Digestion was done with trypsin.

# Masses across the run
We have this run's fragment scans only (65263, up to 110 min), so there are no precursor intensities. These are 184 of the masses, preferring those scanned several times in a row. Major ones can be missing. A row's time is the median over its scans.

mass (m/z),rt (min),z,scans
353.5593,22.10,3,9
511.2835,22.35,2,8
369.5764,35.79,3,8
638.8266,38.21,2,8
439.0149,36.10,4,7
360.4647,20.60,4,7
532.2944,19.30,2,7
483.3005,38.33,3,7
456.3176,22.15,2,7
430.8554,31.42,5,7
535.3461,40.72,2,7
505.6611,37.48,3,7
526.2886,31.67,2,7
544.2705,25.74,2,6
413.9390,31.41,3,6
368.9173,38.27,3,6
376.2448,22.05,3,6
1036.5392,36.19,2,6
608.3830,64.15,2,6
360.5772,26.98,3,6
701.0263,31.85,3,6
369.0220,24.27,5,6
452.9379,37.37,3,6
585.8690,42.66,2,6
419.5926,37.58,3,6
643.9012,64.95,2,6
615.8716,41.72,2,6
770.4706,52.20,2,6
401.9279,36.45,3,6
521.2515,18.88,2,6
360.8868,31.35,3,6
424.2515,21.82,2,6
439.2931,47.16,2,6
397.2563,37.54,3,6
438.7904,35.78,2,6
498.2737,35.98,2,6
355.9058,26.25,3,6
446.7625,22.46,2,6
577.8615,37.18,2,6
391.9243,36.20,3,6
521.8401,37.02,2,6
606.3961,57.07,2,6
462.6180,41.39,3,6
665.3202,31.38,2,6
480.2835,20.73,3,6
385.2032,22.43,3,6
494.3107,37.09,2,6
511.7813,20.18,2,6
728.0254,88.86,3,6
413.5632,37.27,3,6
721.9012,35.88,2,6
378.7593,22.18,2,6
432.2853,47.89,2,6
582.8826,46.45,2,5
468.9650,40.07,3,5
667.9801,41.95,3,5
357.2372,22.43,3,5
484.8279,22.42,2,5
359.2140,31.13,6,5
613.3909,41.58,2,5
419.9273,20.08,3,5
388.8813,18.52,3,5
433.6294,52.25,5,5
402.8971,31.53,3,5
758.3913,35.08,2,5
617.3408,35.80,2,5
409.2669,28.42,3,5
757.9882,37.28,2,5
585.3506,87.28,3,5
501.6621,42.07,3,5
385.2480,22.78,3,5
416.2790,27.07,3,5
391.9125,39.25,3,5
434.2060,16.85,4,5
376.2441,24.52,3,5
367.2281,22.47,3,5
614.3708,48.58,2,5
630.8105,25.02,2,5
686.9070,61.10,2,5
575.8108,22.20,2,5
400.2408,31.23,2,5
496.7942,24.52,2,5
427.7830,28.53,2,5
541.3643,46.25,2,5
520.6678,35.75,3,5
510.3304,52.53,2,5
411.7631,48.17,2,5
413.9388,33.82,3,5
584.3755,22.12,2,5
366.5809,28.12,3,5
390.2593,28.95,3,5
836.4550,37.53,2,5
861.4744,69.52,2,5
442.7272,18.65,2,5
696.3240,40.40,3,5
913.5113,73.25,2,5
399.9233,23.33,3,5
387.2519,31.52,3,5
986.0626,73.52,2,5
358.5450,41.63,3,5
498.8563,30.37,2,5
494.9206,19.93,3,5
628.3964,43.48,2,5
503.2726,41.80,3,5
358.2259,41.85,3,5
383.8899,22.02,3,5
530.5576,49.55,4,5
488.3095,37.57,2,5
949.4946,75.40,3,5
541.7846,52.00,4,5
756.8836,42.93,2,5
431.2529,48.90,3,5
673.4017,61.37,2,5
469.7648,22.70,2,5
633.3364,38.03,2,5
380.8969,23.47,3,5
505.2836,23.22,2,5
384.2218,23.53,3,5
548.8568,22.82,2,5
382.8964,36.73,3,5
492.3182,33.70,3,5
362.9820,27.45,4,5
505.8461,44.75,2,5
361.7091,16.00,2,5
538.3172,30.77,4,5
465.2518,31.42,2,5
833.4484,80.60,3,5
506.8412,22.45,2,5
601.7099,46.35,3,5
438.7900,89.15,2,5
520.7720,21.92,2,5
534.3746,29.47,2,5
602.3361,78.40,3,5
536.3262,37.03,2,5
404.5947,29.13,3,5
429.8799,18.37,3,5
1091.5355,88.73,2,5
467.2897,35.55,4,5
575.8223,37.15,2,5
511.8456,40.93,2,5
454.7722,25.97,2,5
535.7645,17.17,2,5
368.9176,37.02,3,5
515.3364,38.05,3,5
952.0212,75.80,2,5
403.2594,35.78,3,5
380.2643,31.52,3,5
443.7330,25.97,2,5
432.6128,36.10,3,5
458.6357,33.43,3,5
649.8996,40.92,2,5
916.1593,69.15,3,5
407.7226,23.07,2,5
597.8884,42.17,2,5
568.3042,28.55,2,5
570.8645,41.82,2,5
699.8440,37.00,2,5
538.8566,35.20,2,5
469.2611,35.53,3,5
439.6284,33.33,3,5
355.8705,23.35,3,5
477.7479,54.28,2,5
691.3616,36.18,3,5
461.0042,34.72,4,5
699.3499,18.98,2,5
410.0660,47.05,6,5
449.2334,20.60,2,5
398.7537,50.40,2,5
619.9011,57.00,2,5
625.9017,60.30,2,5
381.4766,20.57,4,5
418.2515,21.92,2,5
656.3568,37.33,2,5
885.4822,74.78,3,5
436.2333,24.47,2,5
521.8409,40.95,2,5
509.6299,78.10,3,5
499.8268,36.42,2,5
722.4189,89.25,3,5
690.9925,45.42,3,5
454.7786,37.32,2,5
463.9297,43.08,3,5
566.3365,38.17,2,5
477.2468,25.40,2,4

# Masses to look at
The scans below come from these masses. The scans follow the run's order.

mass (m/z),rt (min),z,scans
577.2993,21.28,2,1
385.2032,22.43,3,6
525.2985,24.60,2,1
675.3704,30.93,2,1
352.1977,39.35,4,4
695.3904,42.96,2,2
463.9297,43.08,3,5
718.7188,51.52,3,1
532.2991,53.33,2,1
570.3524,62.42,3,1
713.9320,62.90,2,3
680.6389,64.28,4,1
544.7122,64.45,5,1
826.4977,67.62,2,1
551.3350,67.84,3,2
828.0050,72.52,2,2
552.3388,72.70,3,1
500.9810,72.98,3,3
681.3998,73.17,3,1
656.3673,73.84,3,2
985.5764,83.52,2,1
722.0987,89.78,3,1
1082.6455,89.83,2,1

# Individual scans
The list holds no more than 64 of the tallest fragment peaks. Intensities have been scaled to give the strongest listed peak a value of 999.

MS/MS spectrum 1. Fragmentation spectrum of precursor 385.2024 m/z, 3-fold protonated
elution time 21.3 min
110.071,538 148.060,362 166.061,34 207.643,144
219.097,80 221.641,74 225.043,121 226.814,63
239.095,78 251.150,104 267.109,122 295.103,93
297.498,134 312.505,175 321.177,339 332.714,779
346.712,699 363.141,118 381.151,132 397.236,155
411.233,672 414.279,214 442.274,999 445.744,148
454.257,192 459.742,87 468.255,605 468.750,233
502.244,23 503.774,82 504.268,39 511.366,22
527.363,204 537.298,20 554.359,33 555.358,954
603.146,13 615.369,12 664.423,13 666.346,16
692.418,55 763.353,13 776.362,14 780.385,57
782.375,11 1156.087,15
Fragment ions:
mz,ion
148.060,y1+ +E
219.097,y2+ +A
442.274,b1+ +(+304.21)-H
221.641,b1++
555.358,b2+ +I
692.418,b3+ +H
346.712,b3++
411.233,b4++ +E
468.255,b5++ +N
503.774,b6++ +A
459.742,b5-NH3++
414.279,a1+
527.363,a2+
664.423,a3+
251.150,int. IH
267.109,int. HE
363.141,int. HEN-H2O
381.151,int. HEN
110.071,imm H
Top hit: (+304.21)-HIHENAE
Conf.: 99%

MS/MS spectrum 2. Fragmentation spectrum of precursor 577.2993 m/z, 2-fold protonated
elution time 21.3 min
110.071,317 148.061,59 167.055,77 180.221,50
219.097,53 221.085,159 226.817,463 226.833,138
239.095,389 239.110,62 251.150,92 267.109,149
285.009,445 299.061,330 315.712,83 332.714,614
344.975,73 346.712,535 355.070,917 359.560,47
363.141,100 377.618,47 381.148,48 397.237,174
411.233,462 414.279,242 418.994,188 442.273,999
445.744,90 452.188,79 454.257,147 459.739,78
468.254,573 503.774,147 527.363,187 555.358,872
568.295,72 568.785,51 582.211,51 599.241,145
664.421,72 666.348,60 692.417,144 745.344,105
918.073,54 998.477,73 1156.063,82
Same neutral mass as scan 1, at another charge and at about the same time. Shared peaks include scan 1's b1+, b2+, b3+, b4++, b5++, b6++, y1+ and y2+.
Fragment ions:
mz,ion
148.061,y1+ +E
219.097,y2+ +A
599.241,y5+ +HEN
442.273,b1+ +(+304.21)-H
555.358,b2+ +I
692.417,b3+ +H
411.233,b4++ +E
468.254,b5++ +N
503.774,b6++ +A
582.211,y5-NH3+
459.739,b5-NH3++
414.279,a1+
527.363,a2+
664.421,a3+
568.295,p-H2O++
568.785,p-NH3++
251.150,int. IH
267.109,int. HE
452.188,int. HENA
110.071,imm H
Top hit: (+304.21)-HIHENAE
Conf.: 98%

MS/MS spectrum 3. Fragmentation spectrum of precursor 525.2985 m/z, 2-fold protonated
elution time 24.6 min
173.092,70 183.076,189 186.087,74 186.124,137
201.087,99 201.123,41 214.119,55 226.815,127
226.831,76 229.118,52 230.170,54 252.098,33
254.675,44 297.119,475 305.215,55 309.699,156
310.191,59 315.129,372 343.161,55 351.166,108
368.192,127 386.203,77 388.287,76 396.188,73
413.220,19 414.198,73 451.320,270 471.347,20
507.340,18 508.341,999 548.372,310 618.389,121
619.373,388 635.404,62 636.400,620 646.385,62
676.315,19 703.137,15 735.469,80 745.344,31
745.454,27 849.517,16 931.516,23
Fragment ions:
mz,ion
451.320,y1+ +K(+304.21)
508.341,y2+ +G
636.400,y3+ +Q
735.469,y4+ +V
849.517,y5+ +N
201.087,b2+ +EA
315.129,b3+ +N
414.198,b4+ +V
618.389,y3-H2O+
619.373,y3-NH3+
183.076,b2-H2O+
297.119,b3-H2O+
396.188,b4-H2O+
173.092,a2+
386.203,a4+
186.087,int. AN
186.124,int. NV-CO
214.119,int. NV
305.215,intact tag
Top hit: EANVQGK(+304.21)
Conf.: 99%

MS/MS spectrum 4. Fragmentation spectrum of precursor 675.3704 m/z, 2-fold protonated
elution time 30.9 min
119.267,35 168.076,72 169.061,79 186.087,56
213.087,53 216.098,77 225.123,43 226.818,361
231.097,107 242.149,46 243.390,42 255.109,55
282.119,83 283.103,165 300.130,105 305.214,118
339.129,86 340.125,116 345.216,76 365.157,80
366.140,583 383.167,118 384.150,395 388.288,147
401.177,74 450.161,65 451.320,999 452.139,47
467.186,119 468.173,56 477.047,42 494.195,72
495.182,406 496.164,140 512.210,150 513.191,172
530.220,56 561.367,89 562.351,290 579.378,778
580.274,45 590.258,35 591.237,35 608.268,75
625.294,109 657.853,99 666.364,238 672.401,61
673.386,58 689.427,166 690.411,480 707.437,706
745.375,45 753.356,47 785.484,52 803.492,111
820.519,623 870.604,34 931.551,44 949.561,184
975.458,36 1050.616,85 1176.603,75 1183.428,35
Fragment ions:
mz,ion
451.320,y1+ +K(+304.21)
579.378,y2+ +Q
707.437,y3+ +Q
820.519,y4+ +L
949.561,y5+ +E
1050.616,y6+ +T
186.087,b2+ +QG
300.130,b3+ +N
401.177,b4+ +T
530.220,b5+ +E
561.367,y2-H2O+
562.351,y2-NH3+
689.427,y3-H2O+
690.411,y3-NH3+
803.492,y4-NH3+
931.551,y5-H2O+
168.076,b2-H2O+
169.061,b2-NH3+
282.119,b3-H2O+
283.103,b3-NH3+
383.167,b4-H2O+
384.150,b4-NH3+
512.210,b5-H2O+
513.191,b5-NH3+
625.294,b6-H2O+
753.356,b7-H2O+
666.364,p-H2O++
213.087,int. TE-H2O
216.098,int. NT
231.097,int. TE
242.149,int. LQ
305.214,intact tag
Top hit: QGNTELQQK(+304.21)
Conf.: 99%

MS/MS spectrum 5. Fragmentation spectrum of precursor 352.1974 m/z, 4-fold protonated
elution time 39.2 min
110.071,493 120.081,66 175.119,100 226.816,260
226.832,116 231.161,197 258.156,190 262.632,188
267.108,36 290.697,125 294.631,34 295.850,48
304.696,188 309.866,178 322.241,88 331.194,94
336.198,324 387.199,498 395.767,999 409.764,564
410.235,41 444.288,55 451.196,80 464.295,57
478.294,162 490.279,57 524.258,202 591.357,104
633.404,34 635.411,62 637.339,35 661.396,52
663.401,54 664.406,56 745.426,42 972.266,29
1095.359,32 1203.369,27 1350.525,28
Fragment ions:
mz,ion
175.119,y1+ +R
451.196,y3+ +EM(+15.99)
294.631,y4++ +H
231.161,b1++ +(+304.21)-R
304.696,b2++ +F
409.764,b4++ +PL
478.294,b5++ +H
258.156,y2-CH4SO+
387.199,y3-CH4SO+
524.258,y4-CH4SO+
262.632,y4-CH4SO++
637.339,y5-CH4SO+
591.357,b2-NH3+
336.198,p-CH4SO++++
110.071,imm H
120.081,imm F
Top hit: (+304.21)-RFPLHEM(+15.99)R
Conf.: 99%

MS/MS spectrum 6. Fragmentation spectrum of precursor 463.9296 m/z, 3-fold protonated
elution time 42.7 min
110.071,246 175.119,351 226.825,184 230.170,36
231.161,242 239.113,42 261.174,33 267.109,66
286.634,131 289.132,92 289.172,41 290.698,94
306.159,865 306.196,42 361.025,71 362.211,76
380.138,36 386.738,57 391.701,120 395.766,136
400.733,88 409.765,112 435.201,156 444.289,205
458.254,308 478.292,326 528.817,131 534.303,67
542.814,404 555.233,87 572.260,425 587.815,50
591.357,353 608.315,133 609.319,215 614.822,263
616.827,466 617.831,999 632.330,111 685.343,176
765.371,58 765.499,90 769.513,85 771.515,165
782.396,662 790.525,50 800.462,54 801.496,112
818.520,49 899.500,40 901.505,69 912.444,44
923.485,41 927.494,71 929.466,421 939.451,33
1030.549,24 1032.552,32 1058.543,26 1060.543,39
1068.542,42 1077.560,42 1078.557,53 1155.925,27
Relative to scan 5, this peptide measures about 15.99 Da lighter. Recurring here: that scan's b1++, b4++, b5++ and y1+. Moved by the same mass, divided by the ion's charge: that scan's y3+ to 435.201, y4++ to 286.634.
Fragment ions:
mz,ion
175.119,y1+ +R
306.159,y2+ +M
435.201,y3+ +E
572.260,y4+ +H
286.634,y4++
685.343,y5+ +L
782.396,y6+ +P
391.701,y6++
929.466,y7+ +F
231.161,b1++ +(+304.21)-R
818.520,b4+ +FPL
409.765,b4++
478.292,b5++ +H
542.814,b6++ +E
289.132,y2-NH3+
555.233,y4-NH3+
765.371,y6-NH3+
912.444,y7-NH3+
591.357,b2-NH3+
801.496,b4-NH3+
534.303,b6-NH3++
790.525,a4+
458.254,p-NH3+++
239.113,int. HE-CO
267.109,int. HE
110.071,imm H
Top hit: (+304.21)-RFPLHEMR
Conf.: 99%

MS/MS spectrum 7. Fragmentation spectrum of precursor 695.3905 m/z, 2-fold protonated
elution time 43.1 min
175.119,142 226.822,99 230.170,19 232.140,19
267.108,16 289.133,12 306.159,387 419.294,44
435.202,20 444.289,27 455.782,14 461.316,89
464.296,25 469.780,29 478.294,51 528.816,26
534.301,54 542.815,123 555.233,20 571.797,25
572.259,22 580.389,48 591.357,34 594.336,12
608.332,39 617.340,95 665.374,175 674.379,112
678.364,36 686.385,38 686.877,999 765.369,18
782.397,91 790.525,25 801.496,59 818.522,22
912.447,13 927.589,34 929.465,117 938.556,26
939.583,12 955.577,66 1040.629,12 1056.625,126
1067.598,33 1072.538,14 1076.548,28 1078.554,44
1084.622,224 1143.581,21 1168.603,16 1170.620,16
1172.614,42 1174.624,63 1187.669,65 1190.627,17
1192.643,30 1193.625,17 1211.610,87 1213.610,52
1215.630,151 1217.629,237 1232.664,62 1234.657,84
Same neutral mass as scan 6, in a different charge state and at about the same time. The peaks in common include scan 6's b5++, b6++, y1+, y2+, y3+, y4+, y6+ and y7+.
Fragment ions:
mz,ion
175.119,y1+ +R
306.159,y2+ +M
435.202,y3+ +E
572.259,y4+ +H
782.397,y6+ +PL
929.465,y7+ +F
461.316,b1+ +(+304.21)-R
818.522,b4+ +FPL
955.577,b5+ +H
478.294,b5++
1084.622,b6+ +E
542.815,b6++
608.332,b7++ +M
289.133,y2-NH3+
555.233,y4-NH3+
765.369,y6-NH3+
912.447,y7-NH3+
591.357,b2-NH3+
801.496,b4-NH3+
938.556,b5-NH3+
469.780,b5-NH3++
1067.598,b6-NH3+
534.301,b6-NH3++
580.389,a2+
790.525,a4+
927.589,a5+
1056.625,a6+
686.385,p-H2O++
686.877,p-NH3++
267.108,int. HE
Top hit: (+304.21)-RFPLHEMR
Conf.: 99%

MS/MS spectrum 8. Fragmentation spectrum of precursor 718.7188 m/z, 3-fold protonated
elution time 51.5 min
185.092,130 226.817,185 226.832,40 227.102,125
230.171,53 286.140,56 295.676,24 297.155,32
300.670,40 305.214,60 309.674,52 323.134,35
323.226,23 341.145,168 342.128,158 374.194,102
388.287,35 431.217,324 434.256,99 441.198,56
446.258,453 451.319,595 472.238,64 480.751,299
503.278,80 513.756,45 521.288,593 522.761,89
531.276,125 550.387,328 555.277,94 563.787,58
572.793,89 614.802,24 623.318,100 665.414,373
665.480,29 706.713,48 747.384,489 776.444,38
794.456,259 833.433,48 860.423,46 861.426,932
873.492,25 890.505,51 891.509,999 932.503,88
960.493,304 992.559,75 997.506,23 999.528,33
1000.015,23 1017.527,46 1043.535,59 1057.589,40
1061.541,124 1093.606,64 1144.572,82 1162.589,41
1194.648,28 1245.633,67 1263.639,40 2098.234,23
Fragment ions:
mz,ion
451.319,y1+ +K(+304.21)
550.387,y2+ +V
665.414,y3+ +D
794.456,y4+ +E
891.509,y5+ +P
446.258,y5++
992.559,y6+ +T
1093.606,y7+ +T
1194.648,y8+ +T
434.256,b1+ +(+304.21)-E
521.288,b2+ +S
747.384,b4+ +PE
861.426,b5+ +N
960.493,b6+ +V
1061.541,b7+ +T
1162.589,b8+ +T
1263.639,b9+ +T
776.444,y4-H2O+
873.492,y5-H2O+
503.278,b2-H2O+
1043.535,b7-H2O+
1144.572,b8-H2O+
1245.633,b9-H2O+
833.433,a5+
932.503,a6+
185.092,int. SP
227.102,int. PE
323.134,int. PEN-H2O
341.145,int. PEN
342.128,int. PED
441.198,int. PEDV
305.214,intact tag
Top hit: (+304.21)-ESPENVTTTPEDVK(+304.21)
Conf.: 99%

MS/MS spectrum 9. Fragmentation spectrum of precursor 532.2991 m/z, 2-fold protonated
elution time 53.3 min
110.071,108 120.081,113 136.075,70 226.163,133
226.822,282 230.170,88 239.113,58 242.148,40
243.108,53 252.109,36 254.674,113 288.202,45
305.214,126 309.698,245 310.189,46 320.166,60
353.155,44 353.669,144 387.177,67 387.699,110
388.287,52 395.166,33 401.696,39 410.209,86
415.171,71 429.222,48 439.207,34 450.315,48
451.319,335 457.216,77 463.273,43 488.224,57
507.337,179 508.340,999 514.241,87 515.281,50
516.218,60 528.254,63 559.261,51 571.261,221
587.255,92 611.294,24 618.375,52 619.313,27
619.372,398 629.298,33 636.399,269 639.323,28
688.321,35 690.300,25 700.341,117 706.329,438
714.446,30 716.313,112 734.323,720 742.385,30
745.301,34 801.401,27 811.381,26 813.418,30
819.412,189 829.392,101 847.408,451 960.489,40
Fragment ions: no assignments
Top hit: unassigned

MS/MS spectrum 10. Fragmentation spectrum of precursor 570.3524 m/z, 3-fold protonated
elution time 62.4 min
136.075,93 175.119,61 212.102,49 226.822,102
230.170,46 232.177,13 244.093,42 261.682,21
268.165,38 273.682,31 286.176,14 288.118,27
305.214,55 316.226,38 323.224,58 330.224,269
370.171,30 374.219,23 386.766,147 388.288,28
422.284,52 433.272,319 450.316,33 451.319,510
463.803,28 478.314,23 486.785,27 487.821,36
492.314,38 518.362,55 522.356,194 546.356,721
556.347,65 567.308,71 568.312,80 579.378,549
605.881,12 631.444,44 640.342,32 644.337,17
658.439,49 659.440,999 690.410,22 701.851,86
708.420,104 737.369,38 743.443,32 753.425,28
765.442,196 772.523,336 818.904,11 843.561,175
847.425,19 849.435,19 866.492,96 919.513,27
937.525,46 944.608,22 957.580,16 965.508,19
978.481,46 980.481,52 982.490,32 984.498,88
Fragment ions:
mz,ion
451.319,y1+ +K(+304.21)
522.356,y2+ +A
261.682,y2++
579.378,y3+ +G
708.420,y4+ +E
765.442,y5+ +G
866.492,y6+ +T
937.525,y7+ +A
433.272,b1+ +(+304.21)-Q
546.356,b2+ +I
659.440,b3+ +I
772.523,b4+ +I
843.561,b5+ +A
944.608,b6+ +T
690.410,y4-H2O+
374.219,y5-H2O++
919.513,y7-H2O+
518.362,a2+
631.444,a3+
244.093,int. GEG
268.165,int. IAT-H2O
286.176,int. IAT
288.118,int. TGE
305.214,intact tag
Top hit: (+304.21)-QIIIATGEGAK(+304.21)
Conf.: 99%

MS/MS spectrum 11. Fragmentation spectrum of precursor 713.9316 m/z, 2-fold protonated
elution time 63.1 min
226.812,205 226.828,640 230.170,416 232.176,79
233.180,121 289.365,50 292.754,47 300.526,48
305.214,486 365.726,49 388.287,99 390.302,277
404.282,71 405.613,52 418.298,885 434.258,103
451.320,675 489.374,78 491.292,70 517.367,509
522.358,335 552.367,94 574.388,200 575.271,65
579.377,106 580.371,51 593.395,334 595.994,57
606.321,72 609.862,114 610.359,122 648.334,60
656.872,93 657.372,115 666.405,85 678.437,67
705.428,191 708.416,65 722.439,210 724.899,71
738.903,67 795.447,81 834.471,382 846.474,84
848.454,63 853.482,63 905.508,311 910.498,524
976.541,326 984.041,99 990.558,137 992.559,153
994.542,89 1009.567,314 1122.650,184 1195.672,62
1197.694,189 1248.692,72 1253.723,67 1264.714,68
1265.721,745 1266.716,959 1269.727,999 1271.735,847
Fragment ions:
mz,ion
451.320,y1+ +K(+304.21)
522.358,y2+ +A
593.395,y3+ +A
722.439,y4+ +E
853.482,y5+ +M
910.498,y6+ +G
1009.567,y7+ +V
418.298,b1+ +(+304.21)-L
517.367,b2+ +V
574.388,b3+ +G
705.428,b4+ +M
834.471,b5+ +E
905.508,b6+ +A
976.541,b7+ +A
390.302,a1+
489.374,a2+
305.214,intact tag
Top hit: (+304.21)-LVGMEAAK(+304.21)
Conf.: 99%

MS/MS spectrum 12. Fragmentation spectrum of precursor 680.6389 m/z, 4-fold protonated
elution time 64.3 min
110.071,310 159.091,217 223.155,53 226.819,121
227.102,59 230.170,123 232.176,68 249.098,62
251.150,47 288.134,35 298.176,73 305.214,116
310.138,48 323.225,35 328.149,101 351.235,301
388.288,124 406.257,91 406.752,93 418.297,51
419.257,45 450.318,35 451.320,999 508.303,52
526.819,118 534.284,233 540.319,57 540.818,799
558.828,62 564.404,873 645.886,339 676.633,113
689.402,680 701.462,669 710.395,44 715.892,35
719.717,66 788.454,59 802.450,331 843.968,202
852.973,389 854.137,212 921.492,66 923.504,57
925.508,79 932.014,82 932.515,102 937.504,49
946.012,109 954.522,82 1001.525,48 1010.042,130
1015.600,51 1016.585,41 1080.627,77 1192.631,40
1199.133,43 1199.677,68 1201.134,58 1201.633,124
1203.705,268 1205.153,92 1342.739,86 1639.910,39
Fragment ions:
mz,ion
451.320,y1+ +K(+304.21)
564.404,y2+ +L
701.462,y3+ +H
351.235,y3++
1015.600,y5+ +WQ
508.303,y5++
558.828,y6++ +T
1342.739,y8+ +PE
1639.910,y11+ +PLS
419.257,b1+ +(+304.21)-N
534.284,b2+ +D
1080.627,b4+ +NK(+304.21)
540.818,b4++
645.886,b6++ +PL
689.402,b7++ +S
802.450,b9++ +PE
852.973,b10++ +T
946.012,b11++ +W
1010.042,b12++ +Q
406.752,y4-NH3++
843.968,b10-H2O++
937.504,b11-NH3++
1001.525,b12-NH3++
223.155,int. HL-CO
227.102,int. PE
251.150,int. HL
288.134,int. TW
298.176,int. PLS
310.138,int. PET-H2O
328.149,int. PET
110.071,imm H
159.091,imm W
305.214,intact tag
Top hit: (+304.21)-NDNK(+304.21)PLSPETWQHLK(+304.21)
Conf.: 99%

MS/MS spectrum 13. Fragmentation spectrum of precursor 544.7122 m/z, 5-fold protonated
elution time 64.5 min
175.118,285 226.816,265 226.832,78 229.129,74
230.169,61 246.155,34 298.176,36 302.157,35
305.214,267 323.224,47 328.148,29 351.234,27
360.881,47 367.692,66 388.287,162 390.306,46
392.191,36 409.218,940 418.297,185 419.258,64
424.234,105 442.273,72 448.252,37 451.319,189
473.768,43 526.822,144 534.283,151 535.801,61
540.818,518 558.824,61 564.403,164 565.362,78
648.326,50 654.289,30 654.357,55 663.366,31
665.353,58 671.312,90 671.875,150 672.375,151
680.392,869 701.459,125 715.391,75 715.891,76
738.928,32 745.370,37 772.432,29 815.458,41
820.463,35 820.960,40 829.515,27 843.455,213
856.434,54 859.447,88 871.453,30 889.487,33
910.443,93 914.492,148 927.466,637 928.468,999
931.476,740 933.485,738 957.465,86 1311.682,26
Same neutral mass as scan 12, in a different charge state and at about the same time. The peaks in common include that scan's b1+, b2+, b4++, y1+, y2+, y3+, y3++ and y6++.
Fragment ions:
mz,ion
451.319,y1+ +K(+304.21)
564.403,y2+ +L
701.459,y3+ +H
351.234,y3++
829.515,y4+ +Q
558.824,y6++ +TW
671.875,y8++ +PE
448.252,y8+++
715.391,y9++ +S
820.463,y11++ +PL
419.258,b1+ +(+304.21)-N
534.283,b2+ +D
648.326,b3+ +N
540.818,b4++ +K(+304.21)
663.366,y8-NH3++
680.392,b7-H2O++
298.176,int. PLS
328.148,int. PET
305.214,intact tag
672.375,y8++ 13C
715.891,y9++ 13C
820.960,y11++ 13C
Top hit: (+304.21)-NDNK(+304.21)PLSPETWQHLK(+304.21)
Conf.: 99%

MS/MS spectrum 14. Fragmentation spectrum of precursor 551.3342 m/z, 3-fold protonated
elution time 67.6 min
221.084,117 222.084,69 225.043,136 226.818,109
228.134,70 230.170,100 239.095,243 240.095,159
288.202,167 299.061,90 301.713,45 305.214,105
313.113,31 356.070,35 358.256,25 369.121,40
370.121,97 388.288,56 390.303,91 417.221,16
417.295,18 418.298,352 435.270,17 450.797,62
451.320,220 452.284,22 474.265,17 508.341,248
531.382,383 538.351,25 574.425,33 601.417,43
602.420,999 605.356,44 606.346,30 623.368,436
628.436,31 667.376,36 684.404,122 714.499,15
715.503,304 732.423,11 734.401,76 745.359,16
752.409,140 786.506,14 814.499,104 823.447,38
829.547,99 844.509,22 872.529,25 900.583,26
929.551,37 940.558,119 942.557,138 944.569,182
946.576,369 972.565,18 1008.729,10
Fragment ions:
mz,ion
451.320,y1+ +K(+304.21)
508.341,y2+ +G
623.368,y3+ +N(+0.98)
752.409,y4+ +E
823.447,y5+ +A
418.298,b1+ +(+304.21)-L
531.382,b2+ +I
602.420,b3+ +A
715.503,b4+ +I
829.547,b5+ +N
900.583,b6+ +A
605.356,y3-H2O+
606.346,y3-NH3+
734.401,y4-H2O+
390.303,a1+
574.425,a3+
228.134,int. IN
305.214,intact tag
Top hit: (+304.21)-LIAINAEN(+0.98)GK(+304.21)
Conf.: 99%

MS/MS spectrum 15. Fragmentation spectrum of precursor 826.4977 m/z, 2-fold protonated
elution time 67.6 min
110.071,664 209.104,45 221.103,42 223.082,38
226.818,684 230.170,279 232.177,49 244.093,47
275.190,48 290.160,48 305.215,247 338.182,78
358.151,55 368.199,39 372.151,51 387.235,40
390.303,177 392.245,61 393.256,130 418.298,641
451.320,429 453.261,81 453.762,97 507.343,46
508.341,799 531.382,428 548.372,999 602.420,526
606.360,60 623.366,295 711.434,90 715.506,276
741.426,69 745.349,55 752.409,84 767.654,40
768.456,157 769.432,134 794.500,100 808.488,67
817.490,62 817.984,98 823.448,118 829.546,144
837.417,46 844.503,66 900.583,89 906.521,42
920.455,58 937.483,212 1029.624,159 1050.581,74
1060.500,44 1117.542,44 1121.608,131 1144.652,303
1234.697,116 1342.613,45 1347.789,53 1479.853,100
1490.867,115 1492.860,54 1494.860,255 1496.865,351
Same neutral mass as scan 14, at another charge and at about the same time. Recurring here: that scan's b4+, b5+, b6+, y1+, y2+, y3+, y4+ and y5+.
Fragment ions:
mz,ion
451.320,y1+ +K(+304.21)
508.341,y2+ +G
623.366,y3+ +N(+0.98)
752.409,y4+ +E
823.448,y5+ +A
937.483,y6+ +N
1050.581,y7+ +I
1121.608,y8+ +A
1234.697,y9+ +I
418.298,b1+ +(+304.21)-L
531.382,b2+ +I
602.420,b3+ +A
715.506,b4+ +I
829.546,b5+ +N
900.583,b6+ +A
1029.624,b7+ +E
1144.652,b8+ +N(+0.98)
920.455,y6-NH3+
390.303,a1+
817.490,p-H2O++
817.984,p-NH3++
305.215,intact tag
Top hit: (+304.21)-LIAINAEN(+0.98)GK(+304.21)
Conf.: 99%

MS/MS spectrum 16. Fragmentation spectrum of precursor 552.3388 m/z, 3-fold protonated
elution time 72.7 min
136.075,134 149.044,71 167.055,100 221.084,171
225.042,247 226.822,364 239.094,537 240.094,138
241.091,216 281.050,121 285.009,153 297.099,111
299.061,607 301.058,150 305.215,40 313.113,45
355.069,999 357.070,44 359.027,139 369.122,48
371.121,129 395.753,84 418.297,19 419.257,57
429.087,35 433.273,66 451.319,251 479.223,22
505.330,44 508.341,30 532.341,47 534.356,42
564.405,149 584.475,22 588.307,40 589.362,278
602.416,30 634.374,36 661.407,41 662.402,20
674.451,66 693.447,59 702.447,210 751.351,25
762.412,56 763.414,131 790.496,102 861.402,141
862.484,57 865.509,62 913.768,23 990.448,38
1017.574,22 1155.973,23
Fragment ions:
mz,ion
451.319,y1+ +K(+304.21)
564.405,y2+ +I
693.447,y3+ +E
790.496,y4+ +P
395.753,y4++
419.257,b1+ +(+304.21)-N
532.341,b2+ +I
589.362,b3+ +G
702.447,b4+ +I
865.509,b5+ +Y
674.451,a4+
136.075,imm Y
305.215,intact tag
Top hit: (+304.21)-NIGIYPEIK(+304.21)
Conf.: 99%

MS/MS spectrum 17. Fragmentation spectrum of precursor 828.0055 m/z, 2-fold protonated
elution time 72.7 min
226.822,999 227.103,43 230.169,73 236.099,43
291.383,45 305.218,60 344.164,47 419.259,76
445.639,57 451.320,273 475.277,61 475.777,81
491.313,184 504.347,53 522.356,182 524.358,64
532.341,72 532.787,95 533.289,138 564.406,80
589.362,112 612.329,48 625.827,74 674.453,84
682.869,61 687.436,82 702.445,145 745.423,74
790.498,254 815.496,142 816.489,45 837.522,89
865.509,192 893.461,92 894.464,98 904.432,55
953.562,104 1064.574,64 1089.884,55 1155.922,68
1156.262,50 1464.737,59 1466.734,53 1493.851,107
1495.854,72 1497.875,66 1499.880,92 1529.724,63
Same neutral mass as scan 16, in a different charge state and at about the same time. Shared peaks include scan 16's b1+, b2+, b3+, b4+, b5+, y1+, y2+ and y4+.
Fragment ions:
mz,ion
451.320,y1+ +K(+304.21)
564.406,y2+ +I
790.498,y4+ +PE
953.562,y5+ +Y
419.259,b1+ +(+304.21)-N
532.341,b2+ +I
589.362,b3+ +G
702.445,b4+ +I
865.509,b5+ +Y
504.347,a2+
674.453,a4+
Top hit: (+304.21)-NIGIYPEIK(+304.21)
Conf.: 99%

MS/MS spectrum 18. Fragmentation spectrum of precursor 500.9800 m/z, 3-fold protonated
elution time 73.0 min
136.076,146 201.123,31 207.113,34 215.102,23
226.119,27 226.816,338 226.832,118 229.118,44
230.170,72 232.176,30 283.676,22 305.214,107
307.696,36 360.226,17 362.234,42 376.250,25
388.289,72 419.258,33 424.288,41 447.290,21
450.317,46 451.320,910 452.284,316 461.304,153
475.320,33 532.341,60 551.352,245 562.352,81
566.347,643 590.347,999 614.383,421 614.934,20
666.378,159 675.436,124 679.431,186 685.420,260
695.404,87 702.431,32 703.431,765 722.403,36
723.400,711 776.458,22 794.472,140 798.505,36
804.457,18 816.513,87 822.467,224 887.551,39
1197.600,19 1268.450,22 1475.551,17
Fragment ions:
mz,ion
451.320,y1+ +K(+304.21)
614.383,y2+ +Y
307.696,y2++
685.420,y3+ +A
798.505,y4+ +L
362.234,b1+ +(+304.21)-G
461.304,b2+ +V
590.347,b3+ +E
703.431,b4+ +I
816.513,b5+ +L
887.551,b6+ +A
562.352,a3+
675.436,a4+
201.123,int. VE-CO
229.118,int. VE
136.076,imm Y
305.214,intact tag
Top hit: (+304.21)-GVEILAYK(+304.21)
Conf.: 99%

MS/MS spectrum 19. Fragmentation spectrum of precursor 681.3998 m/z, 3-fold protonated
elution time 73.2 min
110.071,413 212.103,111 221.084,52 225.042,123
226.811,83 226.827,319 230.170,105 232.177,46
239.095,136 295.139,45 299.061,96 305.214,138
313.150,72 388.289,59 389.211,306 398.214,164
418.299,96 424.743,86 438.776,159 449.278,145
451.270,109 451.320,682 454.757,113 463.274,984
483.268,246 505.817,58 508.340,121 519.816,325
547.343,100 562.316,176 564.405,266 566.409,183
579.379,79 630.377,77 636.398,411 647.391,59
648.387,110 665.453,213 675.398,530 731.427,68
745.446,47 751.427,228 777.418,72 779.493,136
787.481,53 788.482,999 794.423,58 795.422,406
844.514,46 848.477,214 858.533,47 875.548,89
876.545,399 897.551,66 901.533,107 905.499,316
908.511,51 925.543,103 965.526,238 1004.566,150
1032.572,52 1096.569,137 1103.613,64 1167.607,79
Fragment ions:
mz,ion
451.320,y1+ +K(+304.21)
508.340,y2+ +G
579.379,y3+ +A
636.398,y4+ +G
751.427,y5+ +N(+0.98)
848.477,y6+ +P
424.743,y6++
905.499,y7+ +G
1004.566,y8+ +V
562.316,b3+ +(+304.21)-AGE
675.398,b4+ +I
788.482,b5+ +L
925.543,b6+ +H
463.274,b6++
519.816,b7++ +L
897.551,a6+
110.071,imm H
305.214,intact tag
Top hit: (+304.21)-AGEILHLVGPN(+0.98)GAGK(+304.21)
Conf.: 99%

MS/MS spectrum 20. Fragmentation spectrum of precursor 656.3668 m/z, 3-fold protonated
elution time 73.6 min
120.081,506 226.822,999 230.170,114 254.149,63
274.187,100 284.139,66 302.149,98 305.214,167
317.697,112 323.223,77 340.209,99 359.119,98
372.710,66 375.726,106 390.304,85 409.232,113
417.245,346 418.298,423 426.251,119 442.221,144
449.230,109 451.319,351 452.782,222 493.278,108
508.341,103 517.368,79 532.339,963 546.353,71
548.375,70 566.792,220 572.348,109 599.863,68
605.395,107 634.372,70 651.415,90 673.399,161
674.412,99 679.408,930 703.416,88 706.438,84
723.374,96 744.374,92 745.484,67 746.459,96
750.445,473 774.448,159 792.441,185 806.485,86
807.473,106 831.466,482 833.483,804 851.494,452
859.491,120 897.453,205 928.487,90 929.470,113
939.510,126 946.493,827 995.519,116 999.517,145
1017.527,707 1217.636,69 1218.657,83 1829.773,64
Fragment ions:
mz,ion
274.187,y2+ +VR
572.348,y5+ +QGL
673.399,y6+ +T
774.448,y7+ +T
831.466,y8+ +G
946.493,y9+ +N(+0.98)
1017.527,y10+ +A
1217.636,y12+ +TV
418.298,b1+ +(+304.21)-I
532.339,b2+ +N
679.408,b3+ +F
750.445,b4+ +A
851.494,b5+ +T
928.487,y9-H2O+
929.470,y9-NH3+
999.517,y10-H2O+
833.483,b5-H2O+
390.304,a1+
651.415,a3+
120.081,imm F
305.214,intact tag
Top hit: (+304.21)-INFATVAN(+0.98)GTTQGLVR
Conf.: 99%

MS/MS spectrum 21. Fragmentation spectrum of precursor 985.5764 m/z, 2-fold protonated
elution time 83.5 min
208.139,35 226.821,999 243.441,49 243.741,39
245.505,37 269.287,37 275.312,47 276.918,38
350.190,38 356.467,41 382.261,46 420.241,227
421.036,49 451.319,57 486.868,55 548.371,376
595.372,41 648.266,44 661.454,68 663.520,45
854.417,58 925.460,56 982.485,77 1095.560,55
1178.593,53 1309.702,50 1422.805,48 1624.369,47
Fragment ions:
mz,ion
451.319,y1+ +K(+304.21)
548.371,y2+ +P
661.454,y3+ +I
420.241,b1+ +(+304.21)-N(+0.98)
854.417,b5+
925.460,b6+ +A
982.485,b7+ +G
1095.560,b8+ +L
1309.702,b10+ +TI
1178.593,b9-H2O+
Top hit: (+304.21)-N(+0.98)FESAAGLTIIPK(+304.21)
Conf.: 99%

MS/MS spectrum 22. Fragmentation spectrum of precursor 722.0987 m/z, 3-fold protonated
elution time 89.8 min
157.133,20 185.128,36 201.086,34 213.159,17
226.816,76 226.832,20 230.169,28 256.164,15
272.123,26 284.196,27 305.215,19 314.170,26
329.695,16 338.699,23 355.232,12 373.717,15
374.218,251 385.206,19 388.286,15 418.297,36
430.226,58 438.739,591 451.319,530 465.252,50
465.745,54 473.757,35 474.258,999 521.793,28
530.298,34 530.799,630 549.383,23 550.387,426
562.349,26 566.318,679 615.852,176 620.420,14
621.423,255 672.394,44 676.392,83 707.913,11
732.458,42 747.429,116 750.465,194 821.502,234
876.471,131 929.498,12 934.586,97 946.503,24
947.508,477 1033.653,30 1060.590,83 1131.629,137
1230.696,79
Fragment ions:
mz,ion
451.319,y1+ +K(+304.21)
550.387,y2+ +V
621.423,y3+ +A
750.465,y4+ +E
821.502,y5+ +A
934.586,y6+ +I
1033.653,y7+ +V
418.297,b1+ +(+304.21)-L
562.349,b3+ +GS
676.392,b4+ +N
747.429,b5+ +A
876.471,b6+ +E
947.508,b7+ +A
1060.590,b8+ +L
1131.629,b9+ +A
1230.696,b10+ +V
732.458,y4-H2O+
929.498,b7-H2O+
157.133,int. AL-CO
185.128,int. AL
201.086,int. AE
213.159,int. VI
256.164,int. ALA
272.123,int. AEA
284.196,int. LAV
314.170,int. EAL
355.232,int. ALAV
385.206,int. AEAL
305.215,intact tag
Top hit: (+304.21)-LGSNAEALAVIAEAVK(+304.21)
Conf.: 99%

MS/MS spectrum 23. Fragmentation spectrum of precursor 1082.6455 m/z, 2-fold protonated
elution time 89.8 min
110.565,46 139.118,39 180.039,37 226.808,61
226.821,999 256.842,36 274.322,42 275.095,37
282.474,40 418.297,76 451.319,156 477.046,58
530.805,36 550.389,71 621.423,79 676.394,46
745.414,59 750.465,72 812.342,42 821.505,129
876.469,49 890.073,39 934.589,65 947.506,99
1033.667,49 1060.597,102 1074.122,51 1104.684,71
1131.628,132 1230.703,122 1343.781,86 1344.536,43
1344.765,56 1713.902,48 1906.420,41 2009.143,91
The same neutral mass as scan 22, at another charge and at about the same time. The peaks in common include scan 22's b10+, y1+, y2+, y3+, y4+, y5+, y6+ and y7+.
Fragment ions:
mz,ion
451.319,y1+ +K(+304.21)
550.389,y2+ +V
621.423,y3+ +A
750.465,y4+ +E
821.505,y5+ +A
934.589,y6+ +I
1033.667,y7+ +V
1104.684,y8+ +A
418.297,b1+ +(+304.21)-L
676.394,b4+ +GSN
876.469,b6+ +AE
947.506,b7+ +A
1060.597,b8+ +L
1131.628,b9+ +A
1230.703,b10+ +V
1343.781,b11+ +I
1074.122,p-NH3++
Top hit: (+304.21)-LGSNAEALAVIAEAVK(+304.21)
Conf.: 99%

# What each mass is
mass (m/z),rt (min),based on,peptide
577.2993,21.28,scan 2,(+304.21)-HIHENAE
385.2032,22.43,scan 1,(+304.21)-HIHENAE
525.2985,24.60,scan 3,EANVQGK(+304.21)
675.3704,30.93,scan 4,QGNTELQQK(+304.21)
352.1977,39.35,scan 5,(+304.21)-RFPLHEM(+15.99)R
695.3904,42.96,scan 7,(+304.21)-RFPLHEMR
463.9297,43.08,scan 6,(+304.21)-RFPLHEMR
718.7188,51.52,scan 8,(+304.21)-ESPENVTTTPEDVK(+304.21)
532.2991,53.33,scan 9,unknown
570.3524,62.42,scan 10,(+304.21)-QIIIATGEGAK(+304.21)
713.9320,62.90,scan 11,(+304.21)-LVGMEAAK(+304.21)
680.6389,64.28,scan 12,(+304.21)-NDNK(+304.21)PLSPETWQHLK(+304.21)
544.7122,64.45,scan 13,(+304.21)-NDNK(+304.21)PLSPETWQHLK(+304.21)
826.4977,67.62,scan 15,(+304.21)-LIAINAEN(+0.98)GK(+304.21)
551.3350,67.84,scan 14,(+304.21)-LIAINAEN(+0.98)GK(+304.21)
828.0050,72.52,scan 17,(+304.21)-NIGIYPEIK(+304.21)
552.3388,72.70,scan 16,(+304.21)-NIGIYPEIK(+304.21)
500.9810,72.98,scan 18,(+304.21)-GVEILAYK(+304.21)
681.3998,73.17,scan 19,(+304.21)-AGEILHLVGPN(+0.98)GAGK(+304.21)
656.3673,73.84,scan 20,(+304.21)-INFATVAN(+0.98)GTTQGLVR
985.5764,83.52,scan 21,(+304.21)-N(+0.98)FESAAGLTIIPK(+304.21)
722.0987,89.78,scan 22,(+304.21)-LGSNAEALAVIAEAVK(+304.21)
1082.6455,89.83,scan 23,(+304.21)-LGSNAEALAVIAEAVK(+304.21)